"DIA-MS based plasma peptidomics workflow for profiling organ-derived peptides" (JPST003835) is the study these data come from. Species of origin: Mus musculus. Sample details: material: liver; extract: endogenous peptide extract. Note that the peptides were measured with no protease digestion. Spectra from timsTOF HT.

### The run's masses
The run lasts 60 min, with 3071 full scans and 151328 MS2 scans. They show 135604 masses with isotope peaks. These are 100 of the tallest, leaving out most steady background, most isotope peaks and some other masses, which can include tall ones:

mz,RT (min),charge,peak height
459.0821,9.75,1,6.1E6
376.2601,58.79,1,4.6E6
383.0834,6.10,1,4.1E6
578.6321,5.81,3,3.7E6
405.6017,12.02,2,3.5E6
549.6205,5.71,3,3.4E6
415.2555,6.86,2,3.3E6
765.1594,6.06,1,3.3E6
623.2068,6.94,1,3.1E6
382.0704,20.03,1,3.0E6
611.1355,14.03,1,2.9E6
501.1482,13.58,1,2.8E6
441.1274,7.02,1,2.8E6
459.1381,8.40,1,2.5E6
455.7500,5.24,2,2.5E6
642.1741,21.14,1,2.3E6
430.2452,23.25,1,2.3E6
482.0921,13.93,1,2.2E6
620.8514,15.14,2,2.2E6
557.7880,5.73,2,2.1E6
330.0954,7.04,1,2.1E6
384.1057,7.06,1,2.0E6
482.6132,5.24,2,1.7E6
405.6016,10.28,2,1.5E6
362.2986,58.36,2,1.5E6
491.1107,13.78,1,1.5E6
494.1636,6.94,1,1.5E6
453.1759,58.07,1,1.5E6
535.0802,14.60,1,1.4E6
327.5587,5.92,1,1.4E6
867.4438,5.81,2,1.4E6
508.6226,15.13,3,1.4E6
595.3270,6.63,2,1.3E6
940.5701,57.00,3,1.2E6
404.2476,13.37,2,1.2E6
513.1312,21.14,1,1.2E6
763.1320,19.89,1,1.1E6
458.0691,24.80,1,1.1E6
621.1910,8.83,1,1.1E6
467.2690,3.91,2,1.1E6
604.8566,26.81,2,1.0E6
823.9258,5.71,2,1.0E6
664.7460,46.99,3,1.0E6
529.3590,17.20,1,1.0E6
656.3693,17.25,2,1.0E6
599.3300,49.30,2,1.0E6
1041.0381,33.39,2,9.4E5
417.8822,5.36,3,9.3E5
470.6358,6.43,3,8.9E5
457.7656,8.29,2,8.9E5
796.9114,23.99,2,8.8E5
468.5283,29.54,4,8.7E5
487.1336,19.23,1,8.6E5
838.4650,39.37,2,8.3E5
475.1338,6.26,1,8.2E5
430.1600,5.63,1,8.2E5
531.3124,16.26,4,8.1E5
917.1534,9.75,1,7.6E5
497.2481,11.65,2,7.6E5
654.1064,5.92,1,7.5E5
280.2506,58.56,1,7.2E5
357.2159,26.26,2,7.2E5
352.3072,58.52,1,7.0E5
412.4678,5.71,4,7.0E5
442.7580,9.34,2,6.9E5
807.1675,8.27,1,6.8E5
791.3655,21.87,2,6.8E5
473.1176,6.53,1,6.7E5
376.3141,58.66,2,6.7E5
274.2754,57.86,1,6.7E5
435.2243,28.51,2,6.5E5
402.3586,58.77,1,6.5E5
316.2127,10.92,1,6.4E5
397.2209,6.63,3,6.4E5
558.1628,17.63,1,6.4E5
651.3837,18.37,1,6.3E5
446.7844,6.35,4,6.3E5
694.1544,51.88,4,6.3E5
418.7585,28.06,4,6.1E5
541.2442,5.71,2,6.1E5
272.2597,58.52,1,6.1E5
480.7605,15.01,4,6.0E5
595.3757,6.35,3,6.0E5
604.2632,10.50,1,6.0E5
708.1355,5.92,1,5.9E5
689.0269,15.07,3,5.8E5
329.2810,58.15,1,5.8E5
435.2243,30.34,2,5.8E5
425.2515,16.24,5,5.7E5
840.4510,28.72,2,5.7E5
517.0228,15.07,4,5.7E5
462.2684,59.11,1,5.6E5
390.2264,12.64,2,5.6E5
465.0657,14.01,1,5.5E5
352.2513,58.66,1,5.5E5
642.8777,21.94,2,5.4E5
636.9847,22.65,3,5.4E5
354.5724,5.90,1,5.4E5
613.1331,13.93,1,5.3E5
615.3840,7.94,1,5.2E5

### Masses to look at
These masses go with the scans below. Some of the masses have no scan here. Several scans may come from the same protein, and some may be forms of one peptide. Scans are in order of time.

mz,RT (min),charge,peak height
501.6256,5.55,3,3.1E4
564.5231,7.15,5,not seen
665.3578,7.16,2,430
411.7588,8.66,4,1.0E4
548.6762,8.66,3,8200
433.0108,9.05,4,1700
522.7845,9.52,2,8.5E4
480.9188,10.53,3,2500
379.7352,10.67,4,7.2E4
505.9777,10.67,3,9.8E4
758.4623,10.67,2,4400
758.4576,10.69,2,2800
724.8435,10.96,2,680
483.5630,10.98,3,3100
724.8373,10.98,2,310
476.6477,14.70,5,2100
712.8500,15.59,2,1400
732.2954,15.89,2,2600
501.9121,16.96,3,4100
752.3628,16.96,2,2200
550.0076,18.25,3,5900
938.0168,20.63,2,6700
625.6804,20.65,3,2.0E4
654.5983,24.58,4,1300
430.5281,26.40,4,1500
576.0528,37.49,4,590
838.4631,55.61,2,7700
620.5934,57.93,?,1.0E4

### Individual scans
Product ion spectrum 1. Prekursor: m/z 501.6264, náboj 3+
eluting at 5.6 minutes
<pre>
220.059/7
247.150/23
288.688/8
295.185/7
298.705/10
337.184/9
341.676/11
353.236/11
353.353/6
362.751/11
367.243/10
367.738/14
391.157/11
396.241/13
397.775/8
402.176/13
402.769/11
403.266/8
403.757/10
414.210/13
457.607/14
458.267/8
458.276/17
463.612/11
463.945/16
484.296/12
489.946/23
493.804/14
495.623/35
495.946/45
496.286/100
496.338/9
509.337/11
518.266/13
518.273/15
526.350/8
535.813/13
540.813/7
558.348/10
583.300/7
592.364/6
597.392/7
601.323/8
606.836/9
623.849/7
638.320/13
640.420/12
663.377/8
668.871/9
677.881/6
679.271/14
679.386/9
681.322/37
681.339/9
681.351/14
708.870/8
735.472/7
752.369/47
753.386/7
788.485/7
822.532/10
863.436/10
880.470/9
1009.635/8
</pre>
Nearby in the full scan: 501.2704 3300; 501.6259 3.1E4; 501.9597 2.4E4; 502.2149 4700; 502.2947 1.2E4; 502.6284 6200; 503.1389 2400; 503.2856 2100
Peptide: QKRLPKAYQTRN
Assignment confidence: very strong
Fragment ions:
| m/z | ion |
|---|---|
| 518.27 | y4 |
| 681.34 | y5 |
| 752.37 | y6 |
| 880.47 | y7 |
| 623.85 | y10 2+ |
| 526.35 | b4 |
| 822.53 | b7 |
| 863.44 | y7-NH3 |
| 679.39 | y11-NH3 2+ |
| 396.24 | b3-NH3 |
| 367.24 | b6-H2O 2+ |
| 367.74 | b6-NH3 2+ |
| 402.77 | b7-H2O 2+ |
| 484.30 | b8-H2O 2+ |
| 495.62 | precursor-H2O 3+ |
| 495.95 | precursor-NH3 3+ |

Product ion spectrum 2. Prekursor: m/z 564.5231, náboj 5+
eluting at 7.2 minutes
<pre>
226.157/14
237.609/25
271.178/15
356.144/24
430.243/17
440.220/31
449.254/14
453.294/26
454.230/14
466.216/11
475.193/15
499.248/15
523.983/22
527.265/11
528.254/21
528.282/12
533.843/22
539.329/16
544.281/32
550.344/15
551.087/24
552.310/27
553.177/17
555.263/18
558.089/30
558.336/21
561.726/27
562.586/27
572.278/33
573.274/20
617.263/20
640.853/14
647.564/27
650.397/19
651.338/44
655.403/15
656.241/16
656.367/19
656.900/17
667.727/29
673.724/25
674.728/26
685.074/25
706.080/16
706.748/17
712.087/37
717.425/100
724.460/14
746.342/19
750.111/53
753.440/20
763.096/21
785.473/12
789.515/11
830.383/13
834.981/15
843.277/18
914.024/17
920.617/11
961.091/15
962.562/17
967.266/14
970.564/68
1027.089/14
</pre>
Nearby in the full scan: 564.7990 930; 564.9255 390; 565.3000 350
Peptide: REATNPPIIQEEKPKKKKKAQEDL
Assignment confidence: strong
Fragment ions:
| m/z | ion |
|---|---|
| 656.90 | y11 2+ |
| 785.47 | y13 2+ |
| 523.98 | y13 3+ |
| 914.02 | y15 2+ |
| 970.56 | y16 2+ |
| 685.07 | y17 3+ |
| 717.43 | y18 3+ |
| 572.28 | b5 |
| 706.08 | b18 3+ |
| 440.22 | b4-H2O |
| 544.28 | a5 |

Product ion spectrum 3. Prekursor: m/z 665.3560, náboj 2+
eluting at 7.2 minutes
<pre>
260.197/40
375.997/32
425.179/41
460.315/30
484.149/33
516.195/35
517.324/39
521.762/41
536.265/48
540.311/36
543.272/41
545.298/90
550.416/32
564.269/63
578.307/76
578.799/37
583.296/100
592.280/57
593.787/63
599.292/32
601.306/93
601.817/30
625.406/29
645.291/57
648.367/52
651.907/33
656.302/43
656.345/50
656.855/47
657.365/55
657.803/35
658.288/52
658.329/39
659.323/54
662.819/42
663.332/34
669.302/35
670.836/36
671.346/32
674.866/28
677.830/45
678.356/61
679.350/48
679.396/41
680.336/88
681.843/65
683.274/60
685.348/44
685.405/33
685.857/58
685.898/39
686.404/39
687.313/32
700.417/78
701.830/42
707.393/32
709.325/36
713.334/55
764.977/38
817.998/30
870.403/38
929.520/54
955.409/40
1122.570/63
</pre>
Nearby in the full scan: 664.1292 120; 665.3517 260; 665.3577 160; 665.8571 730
Peptide: REDDKPETVIK
Assignment confidence: strong
Fragment ions:
| m/z | ion |
|---|---|
| 260.20 | y2 |
| 460.32 | y4 |
| 686.40 | y6 |
| 929.52 | y8 |
| 516.20 | b4 |
| 870.40 | b7 |
| 578.31 | y10-H2O 2+ |
| 578.80 | y10-NH3 2+ |
| 583.30 | b10-H2O 2+ |
| 656.35 | precursor-H2O 2+ |

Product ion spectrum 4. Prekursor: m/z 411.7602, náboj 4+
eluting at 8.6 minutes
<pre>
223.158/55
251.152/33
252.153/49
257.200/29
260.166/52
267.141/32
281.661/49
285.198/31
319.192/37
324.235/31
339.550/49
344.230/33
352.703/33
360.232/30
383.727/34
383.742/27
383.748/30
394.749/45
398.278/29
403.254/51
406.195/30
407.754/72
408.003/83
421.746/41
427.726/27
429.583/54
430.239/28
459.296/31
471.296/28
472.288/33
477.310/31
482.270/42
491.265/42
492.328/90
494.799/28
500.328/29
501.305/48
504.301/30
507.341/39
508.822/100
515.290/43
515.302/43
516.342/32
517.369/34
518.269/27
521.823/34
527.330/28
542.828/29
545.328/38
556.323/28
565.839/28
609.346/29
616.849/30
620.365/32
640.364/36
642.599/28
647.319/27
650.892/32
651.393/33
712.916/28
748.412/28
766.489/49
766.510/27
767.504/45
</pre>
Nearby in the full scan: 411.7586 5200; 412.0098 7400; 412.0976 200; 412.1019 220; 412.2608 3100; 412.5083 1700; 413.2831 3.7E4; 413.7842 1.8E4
Peptide: KSKNGIHLHLKKLQ
Assignment confidence: strong
Fragment ions:
| m/z | ion |
|---|---|
| 516.34 | y4 |
| 766.49 | y6 |
| 383.75 | y6 2+ |
| 508.82 | y8 2+ |
| 339.55 | y8 3+ |
| 650.89 | y11 2+ |
| 344.23 | b3 |
| 515.29 | b5 |
| 748.41 | b7-NH3 |
| 556.32 | b10-NH3 2+ |
| 620.37 | b11-NH3 2+ |
| 651.39 | y11 2+ iso1 |

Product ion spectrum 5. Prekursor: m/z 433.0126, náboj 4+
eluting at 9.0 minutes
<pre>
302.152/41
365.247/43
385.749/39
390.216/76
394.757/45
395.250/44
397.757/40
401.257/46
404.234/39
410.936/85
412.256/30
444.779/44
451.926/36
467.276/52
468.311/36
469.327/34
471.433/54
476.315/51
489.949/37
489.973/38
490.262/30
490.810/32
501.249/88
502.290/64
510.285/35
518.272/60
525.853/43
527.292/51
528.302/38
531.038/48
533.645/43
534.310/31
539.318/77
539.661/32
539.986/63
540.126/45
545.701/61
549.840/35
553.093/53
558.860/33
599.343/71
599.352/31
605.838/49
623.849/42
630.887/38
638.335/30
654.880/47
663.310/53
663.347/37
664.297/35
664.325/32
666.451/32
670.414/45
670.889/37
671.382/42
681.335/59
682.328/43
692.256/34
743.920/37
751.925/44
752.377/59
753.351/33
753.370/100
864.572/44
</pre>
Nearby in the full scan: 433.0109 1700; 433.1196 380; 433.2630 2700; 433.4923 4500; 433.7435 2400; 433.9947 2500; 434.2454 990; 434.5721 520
Relative to scan 1, this peptide measures about 226.16 Da heavier. Recurring here: that scan's y4, y5, y6 and y10 2+.
Peptide: LLQKRLPKAYQTRN
Assignment confidence: very strong
Fragment ions:
| m/z | ion |
|---|---|
| 390.22 | y3 |
| 518.27 | y4 |
| 681.34 | y5 |
| 752.38 | y6 |
| 623.85 | y10 2+ |
| 751.93 | y12 2+ |
| 539.32 | y13 3+ |
| 670.41 | b11 2+ |
| 501.25 | y4-NH3 |
| 663.31 | y5-H2O |
| 664.30 | y5-NH3 |

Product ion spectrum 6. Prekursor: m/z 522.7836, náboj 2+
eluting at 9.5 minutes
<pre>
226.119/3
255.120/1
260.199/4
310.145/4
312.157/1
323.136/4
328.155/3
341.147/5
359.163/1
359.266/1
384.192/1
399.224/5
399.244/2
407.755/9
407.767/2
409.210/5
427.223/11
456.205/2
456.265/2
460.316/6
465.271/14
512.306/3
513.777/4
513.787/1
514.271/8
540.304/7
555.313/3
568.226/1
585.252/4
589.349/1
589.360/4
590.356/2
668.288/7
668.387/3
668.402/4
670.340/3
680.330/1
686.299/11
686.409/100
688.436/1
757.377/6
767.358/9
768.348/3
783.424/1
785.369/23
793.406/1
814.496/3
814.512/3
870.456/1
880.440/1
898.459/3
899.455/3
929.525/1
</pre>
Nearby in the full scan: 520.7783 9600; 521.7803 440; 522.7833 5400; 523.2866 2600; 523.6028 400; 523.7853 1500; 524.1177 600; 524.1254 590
Relative to scan 3, the neutral mass is about 285.14 Da lighter. The peaks in common include scan 3's y2, y4, y6 and y8. Shifted by that mass: scan 3's b7 to 585.25 (b5 here).
Peptide: DDKPETVIK
Assignment confidence: very strong
Fragment ions:
| m/z | ion |
|---|---|
| 260.20 | y2 |
| 359.27 | y3 |
| 460.32 | y4 |
| 589.36 | y5 |
| 686.41 | y6 |
| 814.50 | y7 |
| 407.76 | y7 2+ |
| 929.53 | y8 |
| 465.27 | y8 2+ |
| 359.16 | b3 |
| 456.21 | b4 |
| 585.25 | b5 |
| 686.30 | b6 |
| 785.37 | b7 |
| 898.46 | b8 |
| 668.40 | y6-H2O |
| 399.24 | y7-NH3 2+ |
| 456.27 | y8-H2O 2+ |
| 341.15 | b3-H2O |
| 568.23 | b5-NH3 |
| 668.29 | b6-H2O |
| 767.36 | b7-H2O |
| 768.35 | b7-NH3 |
| 880.44 | b8-H2O |
| 757.38 | a7 |
| 870.46 | a8 |
| 513.78 | precursor-H2O 2+ |
| 514.27 | precursor-NH3 2+ |
| 540.30 | PETVI internal |
| 899.46 | b8 iso1 |

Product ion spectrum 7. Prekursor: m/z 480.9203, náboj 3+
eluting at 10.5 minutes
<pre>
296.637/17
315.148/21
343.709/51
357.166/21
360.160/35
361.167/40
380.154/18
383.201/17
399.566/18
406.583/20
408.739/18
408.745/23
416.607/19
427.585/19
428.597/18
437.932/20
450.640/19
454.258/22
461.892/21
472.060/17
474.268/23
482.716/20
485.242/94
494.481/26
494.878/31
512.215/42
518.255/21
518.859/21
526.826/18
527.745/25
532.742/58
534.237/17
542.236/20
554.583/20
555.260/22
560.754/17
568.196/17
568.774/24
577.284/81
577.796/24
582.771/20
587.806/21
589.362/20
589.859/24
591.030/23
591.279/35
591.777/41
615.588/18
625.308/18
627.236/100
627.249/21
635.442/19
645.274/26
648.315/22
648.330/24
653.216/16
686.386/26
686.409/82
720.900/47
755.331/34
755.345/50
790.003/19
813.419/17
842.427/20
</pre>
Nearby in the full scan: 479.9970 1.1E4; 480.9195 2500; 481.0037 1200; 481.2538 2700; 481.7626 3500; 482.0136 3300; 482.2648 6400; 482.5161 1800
Compared with scan 6, this peptide measures about 396.19 Da heavier. The peaks in common include scan 6's y5 and y6. Shifted by that mass: scan 6's b3 to 755.33 (b6 here).
Peptide: (-17.03)-QREDDKPETVIK
Assignment confidence: strong
Fragment ions:
| m/z | ion |
|---|---|
| 589.36 | y5 |
| 686.41 | y6 |
| 343.71 | y6 2+ |
| 512.22 | b4 |
| 627.24 | b5 |
| 755.33 | b6 |
| 591.28 | b10 2+ |
| 380.15 | b3-NH3 |
| 532.74 | b9-H2O 2+ |
| 582.77 | b10-NH3 2+ |
| 591.78 | b10 2+ iso1 |

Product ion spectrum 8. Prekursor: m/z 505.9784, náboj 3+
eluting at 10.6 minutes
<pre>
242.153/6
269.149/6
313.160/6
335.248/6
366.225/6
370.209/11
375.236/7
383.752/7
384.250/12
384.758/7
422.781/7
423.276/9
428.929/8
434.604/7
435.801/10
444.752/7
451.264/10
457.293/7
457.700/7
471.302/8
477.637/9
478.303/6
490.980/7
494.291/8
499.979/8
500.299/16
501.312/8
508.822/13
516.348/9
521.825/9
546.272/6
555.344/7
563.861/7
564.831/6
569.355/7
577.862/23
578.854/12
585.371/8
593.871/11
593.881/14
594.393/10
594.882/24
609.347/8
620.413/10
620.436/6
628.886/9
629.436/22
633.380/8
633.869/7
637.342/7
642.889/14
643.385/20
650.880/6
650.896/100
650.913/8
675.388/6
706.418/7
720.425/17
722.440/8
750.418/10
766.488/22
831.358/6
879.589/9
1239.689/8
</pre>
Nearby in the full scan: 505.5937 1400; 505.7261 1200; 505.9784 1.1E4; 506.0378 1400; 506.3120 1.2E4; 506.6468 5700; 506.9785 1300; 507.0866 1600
Relative to scan 4, this peptide measures about 128.10 Da lighter. The peaks in common include that scan's y4, y6, y6 2+, y8 2+ and y11 2+.
Peptide: SKNGIHLHLKKLQ
Assignment confidence: very strong
Fragment ions:
| m/z | ion |
|---|---|
| 516.35 | y4 |
| 629.44 | y5 |
| 766.49 | y6 |
| 383.75 | y6 2+ |
| 879.59 | y7 |
| 508.82 | y8 2+ |
| 593.87 | y10 2+ |
| 650.90 | y11 2+ |
| 637.34 | b6 |
| 750.42 | b7 |
| 564.83 | b10 2+ |
| 628.89 | b11 2+ |
| 375.24 | y6-NH3 2+ |
| 585.37 | y10-NH3 2+ |
| 706.42 | y12-NH3 2+ |
| 609.35 | a6 |
| 499.98 | precursor-H2O 3+ |
| 500.30 | precursor-NH3 3+ |

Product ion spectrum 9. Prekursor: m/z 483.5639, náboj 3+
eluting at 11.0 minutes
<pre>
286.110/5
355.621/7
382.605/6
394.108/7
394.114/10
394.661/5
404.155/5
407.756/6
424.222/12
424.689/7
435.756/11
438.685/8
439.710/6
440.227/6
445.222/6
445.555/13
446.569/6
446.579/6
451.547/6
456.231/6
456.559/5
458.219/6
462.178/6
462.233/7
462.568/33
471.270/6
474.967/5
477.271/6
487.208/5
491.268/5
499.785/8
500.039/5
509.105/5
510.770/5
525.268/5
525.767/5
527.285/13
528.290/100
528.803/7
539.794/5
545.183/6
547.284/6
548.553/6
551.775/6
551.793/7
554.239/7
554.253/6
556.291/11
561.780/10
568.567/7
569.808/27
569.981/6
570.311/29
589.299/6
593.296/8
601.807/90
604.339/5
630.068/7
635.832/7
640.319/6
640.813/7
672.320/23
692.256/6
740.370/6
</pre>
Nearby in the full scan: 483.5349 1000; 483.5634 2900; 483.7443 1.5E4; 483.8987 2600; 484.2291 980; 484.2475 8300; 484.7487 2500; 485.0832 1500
Peptide: DMM(+15.99)GQLRAPSNGR
Assignment confidence: strong
Fragment ions:
| m/z | ion |
|---|---|
| 435.76 | y8 2+ |
| 499.79 | y9 2+ |
| 528.29 | y10 2+ |
| 601.81 | y11 2+ |
| 445.22 | y12 3+ |
| 394.11 | b3 |
| 424.69 | b7 2+ |
| 740.37 | y7-NH3 |
| 491.27 | y9-NH3 2+ |
| 569.81 | y11-CH4SO 2+ |
| 593.30 | y11-NH3 2+ |
| 462.23 | precursor-CH4SO 3+ |
| 570.31 | y11-CH4SO 2+ iso1 |

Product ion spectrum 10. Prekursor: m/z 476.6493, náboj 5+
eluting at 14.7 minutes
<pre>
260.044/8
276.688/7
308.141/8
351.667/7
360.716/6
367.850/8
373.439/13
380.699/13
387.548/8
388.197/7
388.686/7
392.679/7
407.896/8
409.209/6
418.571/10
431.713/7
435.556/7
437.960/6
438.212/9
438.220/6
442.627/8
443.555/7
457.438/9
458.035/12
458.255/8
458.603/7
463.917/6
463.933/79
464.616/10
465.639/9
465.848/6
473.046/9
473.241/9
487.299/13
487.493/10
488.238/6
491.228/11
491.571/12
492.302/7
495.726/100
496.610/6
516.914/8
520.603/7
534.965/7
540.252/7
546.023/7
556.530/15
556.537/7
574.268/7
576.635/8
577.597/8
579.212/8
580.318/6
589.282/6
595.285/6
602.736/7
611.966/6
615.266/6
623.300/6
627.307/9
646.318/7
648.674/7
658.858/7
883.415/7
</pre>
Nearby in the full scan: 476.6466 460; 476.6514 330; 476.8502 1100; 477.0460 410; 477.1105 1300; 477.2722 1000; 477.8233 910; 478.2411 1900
Peptide: RFQGRDDDARRDFEKAARLG
Assignment confidence: weak
Fragment ions:
| m/z | ion |
|---|---|
| 487.30 | y5 |
| 463.93 | y12 3+ |
| 380.70 | b6 2+ |
| 438.21 | b7 2+ |
| 495.73 | b8 2+ |
| 473.05 | precursor-H2O 5+ |
| 473.24 | precursor-NH3 5+ |

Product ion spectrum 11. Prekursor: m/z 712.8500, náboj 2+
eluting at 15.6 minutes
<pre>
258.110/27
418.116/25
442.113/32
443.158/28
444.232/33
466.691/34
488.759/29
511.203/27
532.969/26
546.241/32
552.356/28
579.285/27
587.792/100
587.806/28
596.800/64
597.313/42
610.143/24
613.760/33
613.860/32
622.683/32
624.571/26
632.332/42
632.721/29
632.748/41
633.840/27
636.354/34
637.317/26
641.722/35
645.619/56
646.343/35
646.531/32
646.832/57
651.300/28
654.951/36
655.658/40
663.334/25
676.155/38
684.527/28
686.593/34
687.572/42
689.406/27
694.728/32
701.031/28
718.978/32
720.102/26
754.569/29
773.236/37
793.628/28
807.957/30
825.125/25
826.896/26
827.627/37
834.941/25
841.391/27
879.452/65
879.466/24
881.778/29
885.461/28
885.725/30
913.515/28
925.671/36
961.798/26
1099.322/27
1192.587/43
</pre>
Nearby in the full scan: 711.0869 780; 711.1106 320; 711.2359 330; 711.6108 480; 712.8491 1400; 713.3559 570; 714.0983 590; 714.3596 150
Peptide: PVLKNPDDPDTVD
Assignment confidence: strong
Fragment ions:
| m/z | ion |
|---|---|
| 546.24 | y5 |
| 552.36 | b5 |
| 879.45 | b8 |
| 488.76 | b9 2+ |
| 1192.59 | b11 |
| 596.80 | b11 2+ |
| 587.79 | b11-H2O 2+ |
| 637.32 | b12-H2O 2+ |

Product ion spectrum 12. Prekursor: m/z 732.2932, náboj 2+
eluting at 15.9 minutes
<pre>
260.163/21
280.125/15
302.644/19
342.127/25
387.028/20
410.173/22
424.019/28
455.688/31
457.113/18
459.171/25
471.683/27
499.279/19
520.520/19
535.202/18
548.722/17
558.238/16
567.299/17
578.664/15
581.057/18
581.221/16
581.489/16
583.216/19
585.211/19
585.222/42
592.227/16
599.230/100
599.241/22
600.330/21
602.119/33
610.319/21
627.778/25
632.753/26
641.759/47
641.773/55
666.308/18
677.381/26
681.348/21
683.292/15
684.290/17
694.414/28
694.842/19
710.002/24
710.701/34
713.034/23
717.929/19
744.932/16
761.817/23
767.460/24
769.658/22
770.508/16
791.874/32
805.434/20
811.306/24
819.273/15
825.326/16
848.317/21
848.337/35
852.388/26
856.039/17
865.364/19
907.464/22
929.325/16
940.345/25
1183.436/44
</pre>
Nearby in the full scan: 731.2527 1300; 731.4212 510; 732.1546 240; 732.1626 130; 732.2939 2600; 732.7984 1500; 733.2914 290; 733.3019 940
Peptide: QEDPEPEDENVY
Assignment confidence: strong
Fragment ions:
| m/z | ion |
|---|---|
| 865.36 | y7 |
| 599.23 | b5 |
| 825.33 | b7 |
| 940.35 | b8 |
| 1183.44 | b10 |
| 848.34 | y7-NH3 |
| 581.22 | b5-H2O |

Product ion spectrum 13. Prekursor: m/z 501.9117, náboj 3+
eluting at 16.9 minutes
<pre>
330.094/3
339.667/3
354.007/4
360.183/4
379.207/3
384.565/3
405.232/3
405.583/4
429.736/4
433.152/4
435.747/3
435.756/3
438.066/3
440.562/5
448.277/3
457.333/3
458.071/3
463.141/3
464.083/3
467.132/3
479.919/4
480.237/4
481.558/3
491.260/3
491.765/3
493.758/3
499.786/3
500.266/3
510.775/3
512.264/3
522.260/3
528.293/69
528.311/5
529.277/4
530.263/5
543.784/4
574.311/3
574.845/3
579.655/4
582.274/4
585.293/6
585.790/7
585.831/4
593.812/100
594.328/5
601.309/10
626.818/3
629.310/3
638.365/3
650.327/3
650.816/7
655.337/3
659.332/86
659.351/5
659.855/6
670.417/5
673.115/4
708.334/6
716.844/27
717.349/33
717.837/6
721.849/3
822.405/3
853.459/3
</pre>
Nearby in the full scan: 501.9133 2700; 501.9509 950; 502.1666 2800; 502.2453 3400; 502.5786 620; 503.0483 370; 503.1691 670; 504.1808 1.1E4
Against scan 9, this peptide measures about 55.04 Da heavier. The peaks in common include scan 9's y8 2+, y9 2+ and y10 2+.
Peptide: ADMMGQLRAPSNGR
Assignment confidence: very strong
Fragment ions:
| m/z | ion |
|---|---|
| 530.26 | y5 |
| 601.31 | y6 |
| 379.21 | y7 2+ |
| 435.75 | y8 2+ |
| 499.79 | y9 2+ |
| 528.29 | y10 2+ |
| 593.81 | y11 2+ |
| 659.33 | y12 2+ |
| 716.84 | y13 2+ |
| 512.26 | y5-H2O |
| 853.46 | y8-NH3 |
| 491.26 | y9-NH3 2+ |
| 585.29 | y11-NH3 2+ |
| 650.33 | y12-H2O 2+ |
| 650.82 | y12-NH3 2+ |
| 708.33 | y13-NH3 2+ |
| 491.77 | y9-NH3 2+ iso1 |
| 585.79 | y11-NH3 2+ iso1 |
| 717.35 | y13 2+ iso1 |

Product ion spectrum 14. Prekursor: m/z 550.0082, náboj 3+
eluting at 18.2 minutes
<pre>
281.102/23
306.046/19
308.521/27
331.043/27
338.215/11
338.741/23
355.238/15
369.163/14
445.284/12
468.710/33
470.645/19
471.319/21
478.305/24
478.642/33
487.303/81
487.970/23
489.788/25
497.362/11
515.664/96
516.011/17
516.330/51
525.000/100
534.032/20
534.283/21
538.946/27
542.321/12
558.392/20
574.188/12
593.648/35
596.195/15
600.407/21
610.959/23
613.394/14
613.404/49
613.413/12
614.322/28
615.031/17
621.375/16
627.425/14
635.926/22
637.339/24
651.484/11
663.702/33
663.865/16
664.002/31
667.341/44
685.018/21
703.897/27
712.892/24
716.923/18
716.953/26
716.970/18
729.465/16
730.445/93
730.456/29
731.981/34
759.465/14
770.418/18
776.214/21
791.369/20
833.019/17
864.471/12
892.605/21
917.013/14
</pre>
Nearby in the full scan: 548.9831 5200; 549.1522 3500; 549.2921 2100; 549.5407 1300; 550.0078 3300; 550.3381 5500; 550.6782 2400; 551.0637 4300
Peptide: none found

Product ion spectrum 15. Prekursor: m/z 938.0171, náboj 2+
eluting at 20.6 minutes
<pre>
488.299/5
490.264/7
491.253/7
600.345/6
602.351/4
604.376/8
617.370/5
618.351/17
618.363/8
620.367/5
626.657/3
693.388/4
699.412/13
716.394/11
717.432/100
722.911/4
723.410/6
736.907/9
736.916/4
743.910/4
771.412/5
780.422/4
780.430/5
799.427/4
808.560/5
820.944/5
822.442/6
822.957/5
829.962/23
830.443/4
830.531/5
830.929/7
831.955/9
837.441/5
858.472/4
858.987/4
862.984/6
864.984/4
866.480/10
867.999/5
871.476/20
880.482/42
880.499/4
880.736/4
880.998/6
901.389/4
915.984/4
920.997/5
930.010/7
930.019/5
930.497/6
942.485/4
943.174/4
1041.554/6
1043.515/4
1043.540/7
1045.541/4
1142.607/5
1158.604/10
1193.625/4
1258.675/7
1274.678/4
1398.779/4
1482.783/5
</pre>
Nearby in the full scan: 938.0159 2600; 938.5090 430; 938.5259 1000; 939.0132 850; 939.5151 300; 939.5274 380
Peptide: FLQTKVPETTQKASVTP
Assignment confidence: very strong
Fragment ions:
| m/z | ion |
|---|---|
| 602.35 | y6 |
| 1158.60 | y11 |
| 693.39 | y13 2+ |
| 743.91 | y14 2+ |
| 490.26 | b4 |
| 618.36 | b5 |
| 717.43 | b6 |
| 736.91 | b13 2+ |
| 780.42 | b14 2+ |
| 829.96 | b15 2+ |
| 880.48 | b16 2+ |
| 1043.54 | y10-H2O |
| 799.43 | y15-NH3 2+ |
| 600.35 | b5-H2O |
| 699.41 | b6-H2O |
| 771.41 | b14-H2O 2+ |
| 820.94 | b15-H2O 2+ |
| 871.48 | b16-H2O 2+ |

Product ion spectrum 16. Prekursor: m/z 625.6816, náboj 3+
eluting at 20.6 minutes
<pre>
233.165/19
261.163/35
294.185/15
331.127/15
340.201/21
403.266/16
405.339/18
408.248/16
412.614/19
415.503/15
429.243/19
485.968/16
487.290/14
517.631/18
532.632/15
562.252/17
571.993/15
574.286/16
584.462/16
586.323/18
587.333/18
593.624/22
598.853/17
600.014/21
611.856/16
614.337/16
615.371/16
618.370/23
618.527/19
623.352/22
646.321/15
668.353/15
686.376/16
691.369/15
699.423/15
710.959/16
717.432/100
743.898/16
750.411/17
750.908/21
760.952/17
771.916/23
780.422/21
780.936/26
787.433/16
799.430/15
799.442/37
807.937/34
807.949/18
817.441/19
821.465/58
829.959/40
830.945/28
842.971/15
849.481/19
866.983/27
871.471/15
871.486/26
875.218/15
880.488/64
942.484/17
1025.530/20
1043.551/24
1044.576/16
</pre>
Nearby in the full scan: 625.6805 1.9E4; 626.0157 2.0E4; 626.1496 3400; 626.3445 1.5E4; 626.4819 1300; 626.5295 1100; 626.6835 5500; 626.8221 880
The same neutral mass as scan 15, in a different charge state and at about the same time. Recurring here: that scan's b5, b6, b14 2+, b15 2+, b16 2+ and y14 2+.
Peptide: FLQTKVPETTQKASVTP
Assignment confidence: very strong
Fragment ions:
| m/z | ion |
|---|---|
| 743.90 | y14 2+ |
| 807.94 | y15 2+ |
| 261.16 | b2 |
| 618.37 | b5 |
| 717.43 | b6 |
| 1044.58 | b9 |
| 780.42 | b14 2+ |
| 829.96 | b15 2+ |
| 880.49 | b16 2+ |
| 1043.55 | y10-H2O |
| 799.43 | y15-NH3 2+ |
| 699.42 | b6-H2O |
| 771.92 | b14-NH3 2+ |
| 871.47 | b16-H2O 2+ |
| 233.17 | a2 |

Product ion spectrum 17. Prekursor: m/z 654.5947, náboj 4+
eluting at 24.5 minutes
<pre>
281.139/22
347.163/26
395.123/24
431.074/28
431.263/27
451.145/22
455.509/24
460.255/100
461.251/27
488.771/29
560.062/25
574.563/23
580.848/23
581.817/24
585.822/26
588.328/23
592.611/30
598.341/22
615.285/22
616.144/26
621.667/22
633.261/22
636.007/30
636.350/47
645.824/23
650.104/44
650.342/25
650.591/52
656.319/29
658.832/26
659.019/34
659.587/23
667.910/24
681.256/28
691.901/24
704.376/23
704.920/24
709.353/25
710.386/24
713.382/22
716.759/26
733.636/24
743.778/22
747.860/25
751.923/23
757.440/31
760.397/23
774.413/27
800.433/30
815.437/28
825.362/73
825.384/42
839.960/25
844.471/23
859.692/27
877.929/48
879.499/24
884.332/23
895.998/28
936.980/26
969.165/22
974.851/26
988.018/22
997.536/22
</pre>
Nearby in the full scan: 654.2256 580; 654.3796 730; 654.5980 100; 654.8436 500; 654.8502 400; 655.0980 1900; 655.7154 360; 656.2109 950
Peptide: FEKKSLKDTTEKELLDSYIDGR
Assignment confidence: strong
Fragment ions:
| m/z | ion |
|---|---|
| 347.16 | y3 |
| 460.26 | y4 |
| 825.38 | y7 |
| 877.93 | y15 2+ |
| 431.26 | b7 2+ |
| 488.77 | b8 2+ |
| 896.00 | b15 2+ |
| 636.01 | b16 3+ |
| 645.82 | b11-NH3 2+ |
| 774.41 | b13-NH3 2+ |
| 988.02 | b17-H2O 2+ |
| 650.10 | precursor-H2O 4+ |
| 650.34 | precursor-NH3 4+ |
| 650.59 | precursor-NH3 4+ iso1 |

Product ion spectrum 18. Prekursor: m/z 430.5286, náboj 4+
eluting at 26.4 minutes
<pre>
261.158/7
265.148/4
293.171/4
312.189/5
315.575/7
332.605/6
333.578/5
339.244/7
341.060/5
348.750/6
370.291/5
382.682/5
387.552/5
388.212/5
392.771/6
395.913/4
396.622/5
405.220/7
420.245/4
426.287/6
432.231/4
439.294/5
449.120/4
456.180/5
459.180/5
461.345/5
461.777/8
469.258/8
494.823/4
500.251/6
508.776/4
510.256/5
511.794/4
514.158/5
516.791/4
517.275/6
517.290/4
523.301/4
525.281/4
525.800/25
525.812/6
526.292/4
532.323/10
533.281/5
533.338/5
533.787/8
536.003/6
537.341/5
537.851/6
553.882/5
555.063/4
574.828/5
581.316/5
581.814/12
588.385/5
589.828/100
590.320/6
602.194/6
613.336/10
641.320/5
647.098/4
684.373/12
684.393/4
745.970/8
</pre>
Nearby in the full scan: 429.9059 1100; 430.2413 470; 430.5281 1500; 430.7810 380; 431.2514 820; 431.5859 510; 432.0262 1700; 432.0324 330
Peptide: LDRDIALLKLKKPVP
Assignment confidence: strong
Fragment ions:
| m/z | ion |
|---|---|
| 312.19 | y3 |
| 553.88 | y10 2+ |
| 536.00 | y14 3+ |
| 500.25 | b4 |
| 613.34 | b5 |
| 684.37 | b6 |

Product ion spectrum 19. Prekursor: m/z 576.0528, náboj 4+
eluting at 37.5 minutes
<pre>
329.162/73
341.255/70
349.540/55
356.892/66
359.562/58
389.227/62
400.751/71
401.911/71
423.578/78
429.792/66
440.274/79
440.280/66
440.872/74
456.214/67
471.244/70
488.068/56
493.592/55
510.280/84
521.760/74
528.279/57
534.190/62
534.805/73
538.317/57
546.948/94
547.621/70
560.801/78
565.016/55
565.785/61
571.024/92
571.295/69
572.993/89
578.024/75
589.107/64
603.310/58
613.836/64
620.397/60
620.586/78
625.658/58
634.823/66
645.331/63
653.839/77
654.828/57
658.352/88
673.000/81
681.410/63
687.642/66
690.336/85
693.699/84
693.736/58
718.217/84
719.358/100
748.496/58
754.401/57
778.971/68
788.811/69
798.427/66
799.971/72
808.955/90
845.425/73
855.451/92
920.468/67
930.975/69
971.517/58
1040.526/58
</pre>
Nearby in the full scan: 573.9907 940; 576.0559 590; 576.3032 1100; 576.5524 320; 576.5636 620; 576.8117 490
Peptide: YLRSQFSLTNGMYPHKLVF
Assignment confidence: weak
Fragment ions:
| m/z | ion |
|---|---|
| 603.31 | y10 2+ |
| 653.84 | y11 2+ |
| 645.33 | y11-NH3 2+ |

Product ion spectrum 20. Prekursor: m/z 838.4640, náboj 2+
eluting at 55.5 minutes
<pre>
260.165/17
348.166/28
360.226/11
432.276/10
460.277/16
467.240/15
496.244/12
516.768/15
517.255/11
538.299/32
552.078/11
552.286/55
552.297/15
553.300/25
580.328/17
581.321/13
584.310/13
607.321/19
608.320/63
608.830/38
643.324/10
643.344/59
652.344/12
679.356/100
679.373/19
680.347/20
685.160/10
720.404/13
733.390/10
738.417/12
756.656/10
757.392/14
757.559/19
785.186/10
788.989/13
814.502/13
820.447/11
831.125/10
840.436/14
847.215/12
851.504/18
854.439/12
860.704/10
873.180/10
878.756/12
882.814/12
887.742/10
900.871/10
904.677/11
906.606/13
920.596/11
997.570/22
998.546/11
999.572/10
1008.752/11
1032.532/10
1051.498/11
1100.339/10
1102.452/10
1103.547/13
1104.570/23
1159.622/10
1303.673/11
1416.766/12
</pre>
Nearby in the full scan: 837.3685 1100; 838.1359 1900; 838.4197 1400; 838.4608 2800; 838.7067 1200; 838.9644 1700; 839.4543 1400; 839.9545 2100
Peptide: (-17.03)-QHVFLAPQQALSLLQ
Assignment confidence: very strong
Fragment ions:
| m/z | ion |
|---|---|
| 260.17 | y2 |
| 460.28 | y4 |
| 997.57 | y9 |
| 348.17 | b3 |
| 608.32 | b5 |
| 679.36 | b6 |
| 1032.53 | b9 |
| 516.77 | b9 2+ |
| 552.29 | b10 2+ |
| 608.83 | b11 2+ |
| 1303.67 | b12 |
| 652.34 | b12 2+ |
| 1416.77 | b13 |
| 643.34 | b12-H2O 2+ |
| 580.33 | a5 |
| 360.23 | VFL internal |
| 538.30 | PQQAL internal |

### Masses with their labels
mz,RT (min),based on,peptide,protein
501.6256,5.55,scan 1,QKRLPKAYQTRN,Coasy
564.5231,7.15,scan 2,REATNPPIIQEEKPKKKKKAQEDL,Pdia3
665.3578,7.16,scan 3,REDDKPETVIK,Ak3
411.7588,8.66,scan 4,KSKNGIHLHLKKLQ,Cyp4a12a (or a close relative)
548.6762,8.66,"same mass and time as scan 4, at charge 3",KSKNGIHLHLKKLQ,Cyp4a12a (or a close relative)
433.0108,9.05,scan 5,LLQKRLPKAYQTRN,Coasy
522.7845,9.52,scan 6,DDKPETVIK,Ak3
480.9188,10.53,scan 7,(-17.03)-QREDDKPETVIK,Ak3
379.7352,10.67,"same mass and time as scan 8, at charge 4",SKNGIHLHLKKLQ,Cyp4a12a (or a close relative)
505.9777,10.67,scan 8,SKNGIHLHLKKLQ,Cyp4a12a (or a close relative)
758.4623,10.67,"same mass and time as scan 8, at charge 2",SKNGIHLHLKKLQ,Cyp4a12a (or a close relative)
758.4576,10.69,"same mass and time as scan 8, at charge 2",SKNGIHLHLKKLQ,Cyp4a12a (or a close relative)
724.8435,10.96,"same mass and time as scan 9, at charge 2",DMM(+15.99)GQLRAPSNGR,Ttc36
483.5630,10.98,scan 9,DMM(+15.99)GQLRAPSNGR,Ttc36
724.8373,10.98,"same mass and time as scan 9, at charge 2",DMM(+15.99)GQLRAPSNGR,Ttc36
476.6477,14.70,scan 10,RFQGRDDDARRDFEKAARLG (uncertain),"Ttc36, if the peptide is right"
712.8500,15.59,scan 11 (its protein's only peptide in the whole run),PVLKNPDDPDTVD,"FLG2 of Homo sapiens, a contaminant (rests on one peptide)"
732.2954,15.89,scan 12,QEDPEPEDENVY,Ndufb11
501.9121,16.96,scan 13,ADMMGQLRAPSNGR,Ttc36
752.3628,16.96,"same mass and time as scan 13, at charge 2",ADMMGQLRAPSNGR,Ttc36
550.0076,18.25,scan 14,unlabelled,-
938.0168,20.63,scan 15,FLQTKVPETTQKASVTP,Ak3
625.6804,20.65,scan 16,FLQTKVPETTQKASVTP,Ak3
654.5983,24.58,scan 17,FEKKSLKDTTEKELLDSYIDGR,F2
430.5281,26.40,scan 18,LDRDIALLKLKKPVP,F2
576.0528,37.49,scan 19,YLRSQFSLTNGMYPHKLVF (uncertain),"Rpl6, if the peptide is right"
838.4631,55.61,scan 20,(-17.03)-QHVFLAPQQALSLLQ,F2
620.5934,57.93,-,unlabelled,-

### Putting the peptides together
- Scans 1 and 5: 2 peptides of Bifunctional coenzyme A synthase (Coasy, Q9DBL7). These scans cover residues 550-563 of its 563 residues.
- Scans 3, 6, 7, 15 and 16: 4 peptides of GTP:AMP phosphotransferase AK3, mitochondrial (Ak3, Q9WTP7). These scans cover residues 160-171 and 211-227 of its 227 residues.
- Scans 4 and 8: 2 peptides of Cytochrome P450 4A12A (Cyp4a12a, Q91WL5). These scans cover residues 495-508 of its 508 residues. Each could also come from a close relative.
- Scans 9 and 13: 2 peptides of Tetratricopeptide repeat protein 36 (Ttc36, Q8VBW8). These scans cover residues 173-186 of its 186 residues. Scan 10 may belong here too.
- Scans 17, 18 and 20: 3 peptides of Prothrombin (F2, P19221). These scans cover residues 25-39, 339-360 and 456-470 of its 618 residues.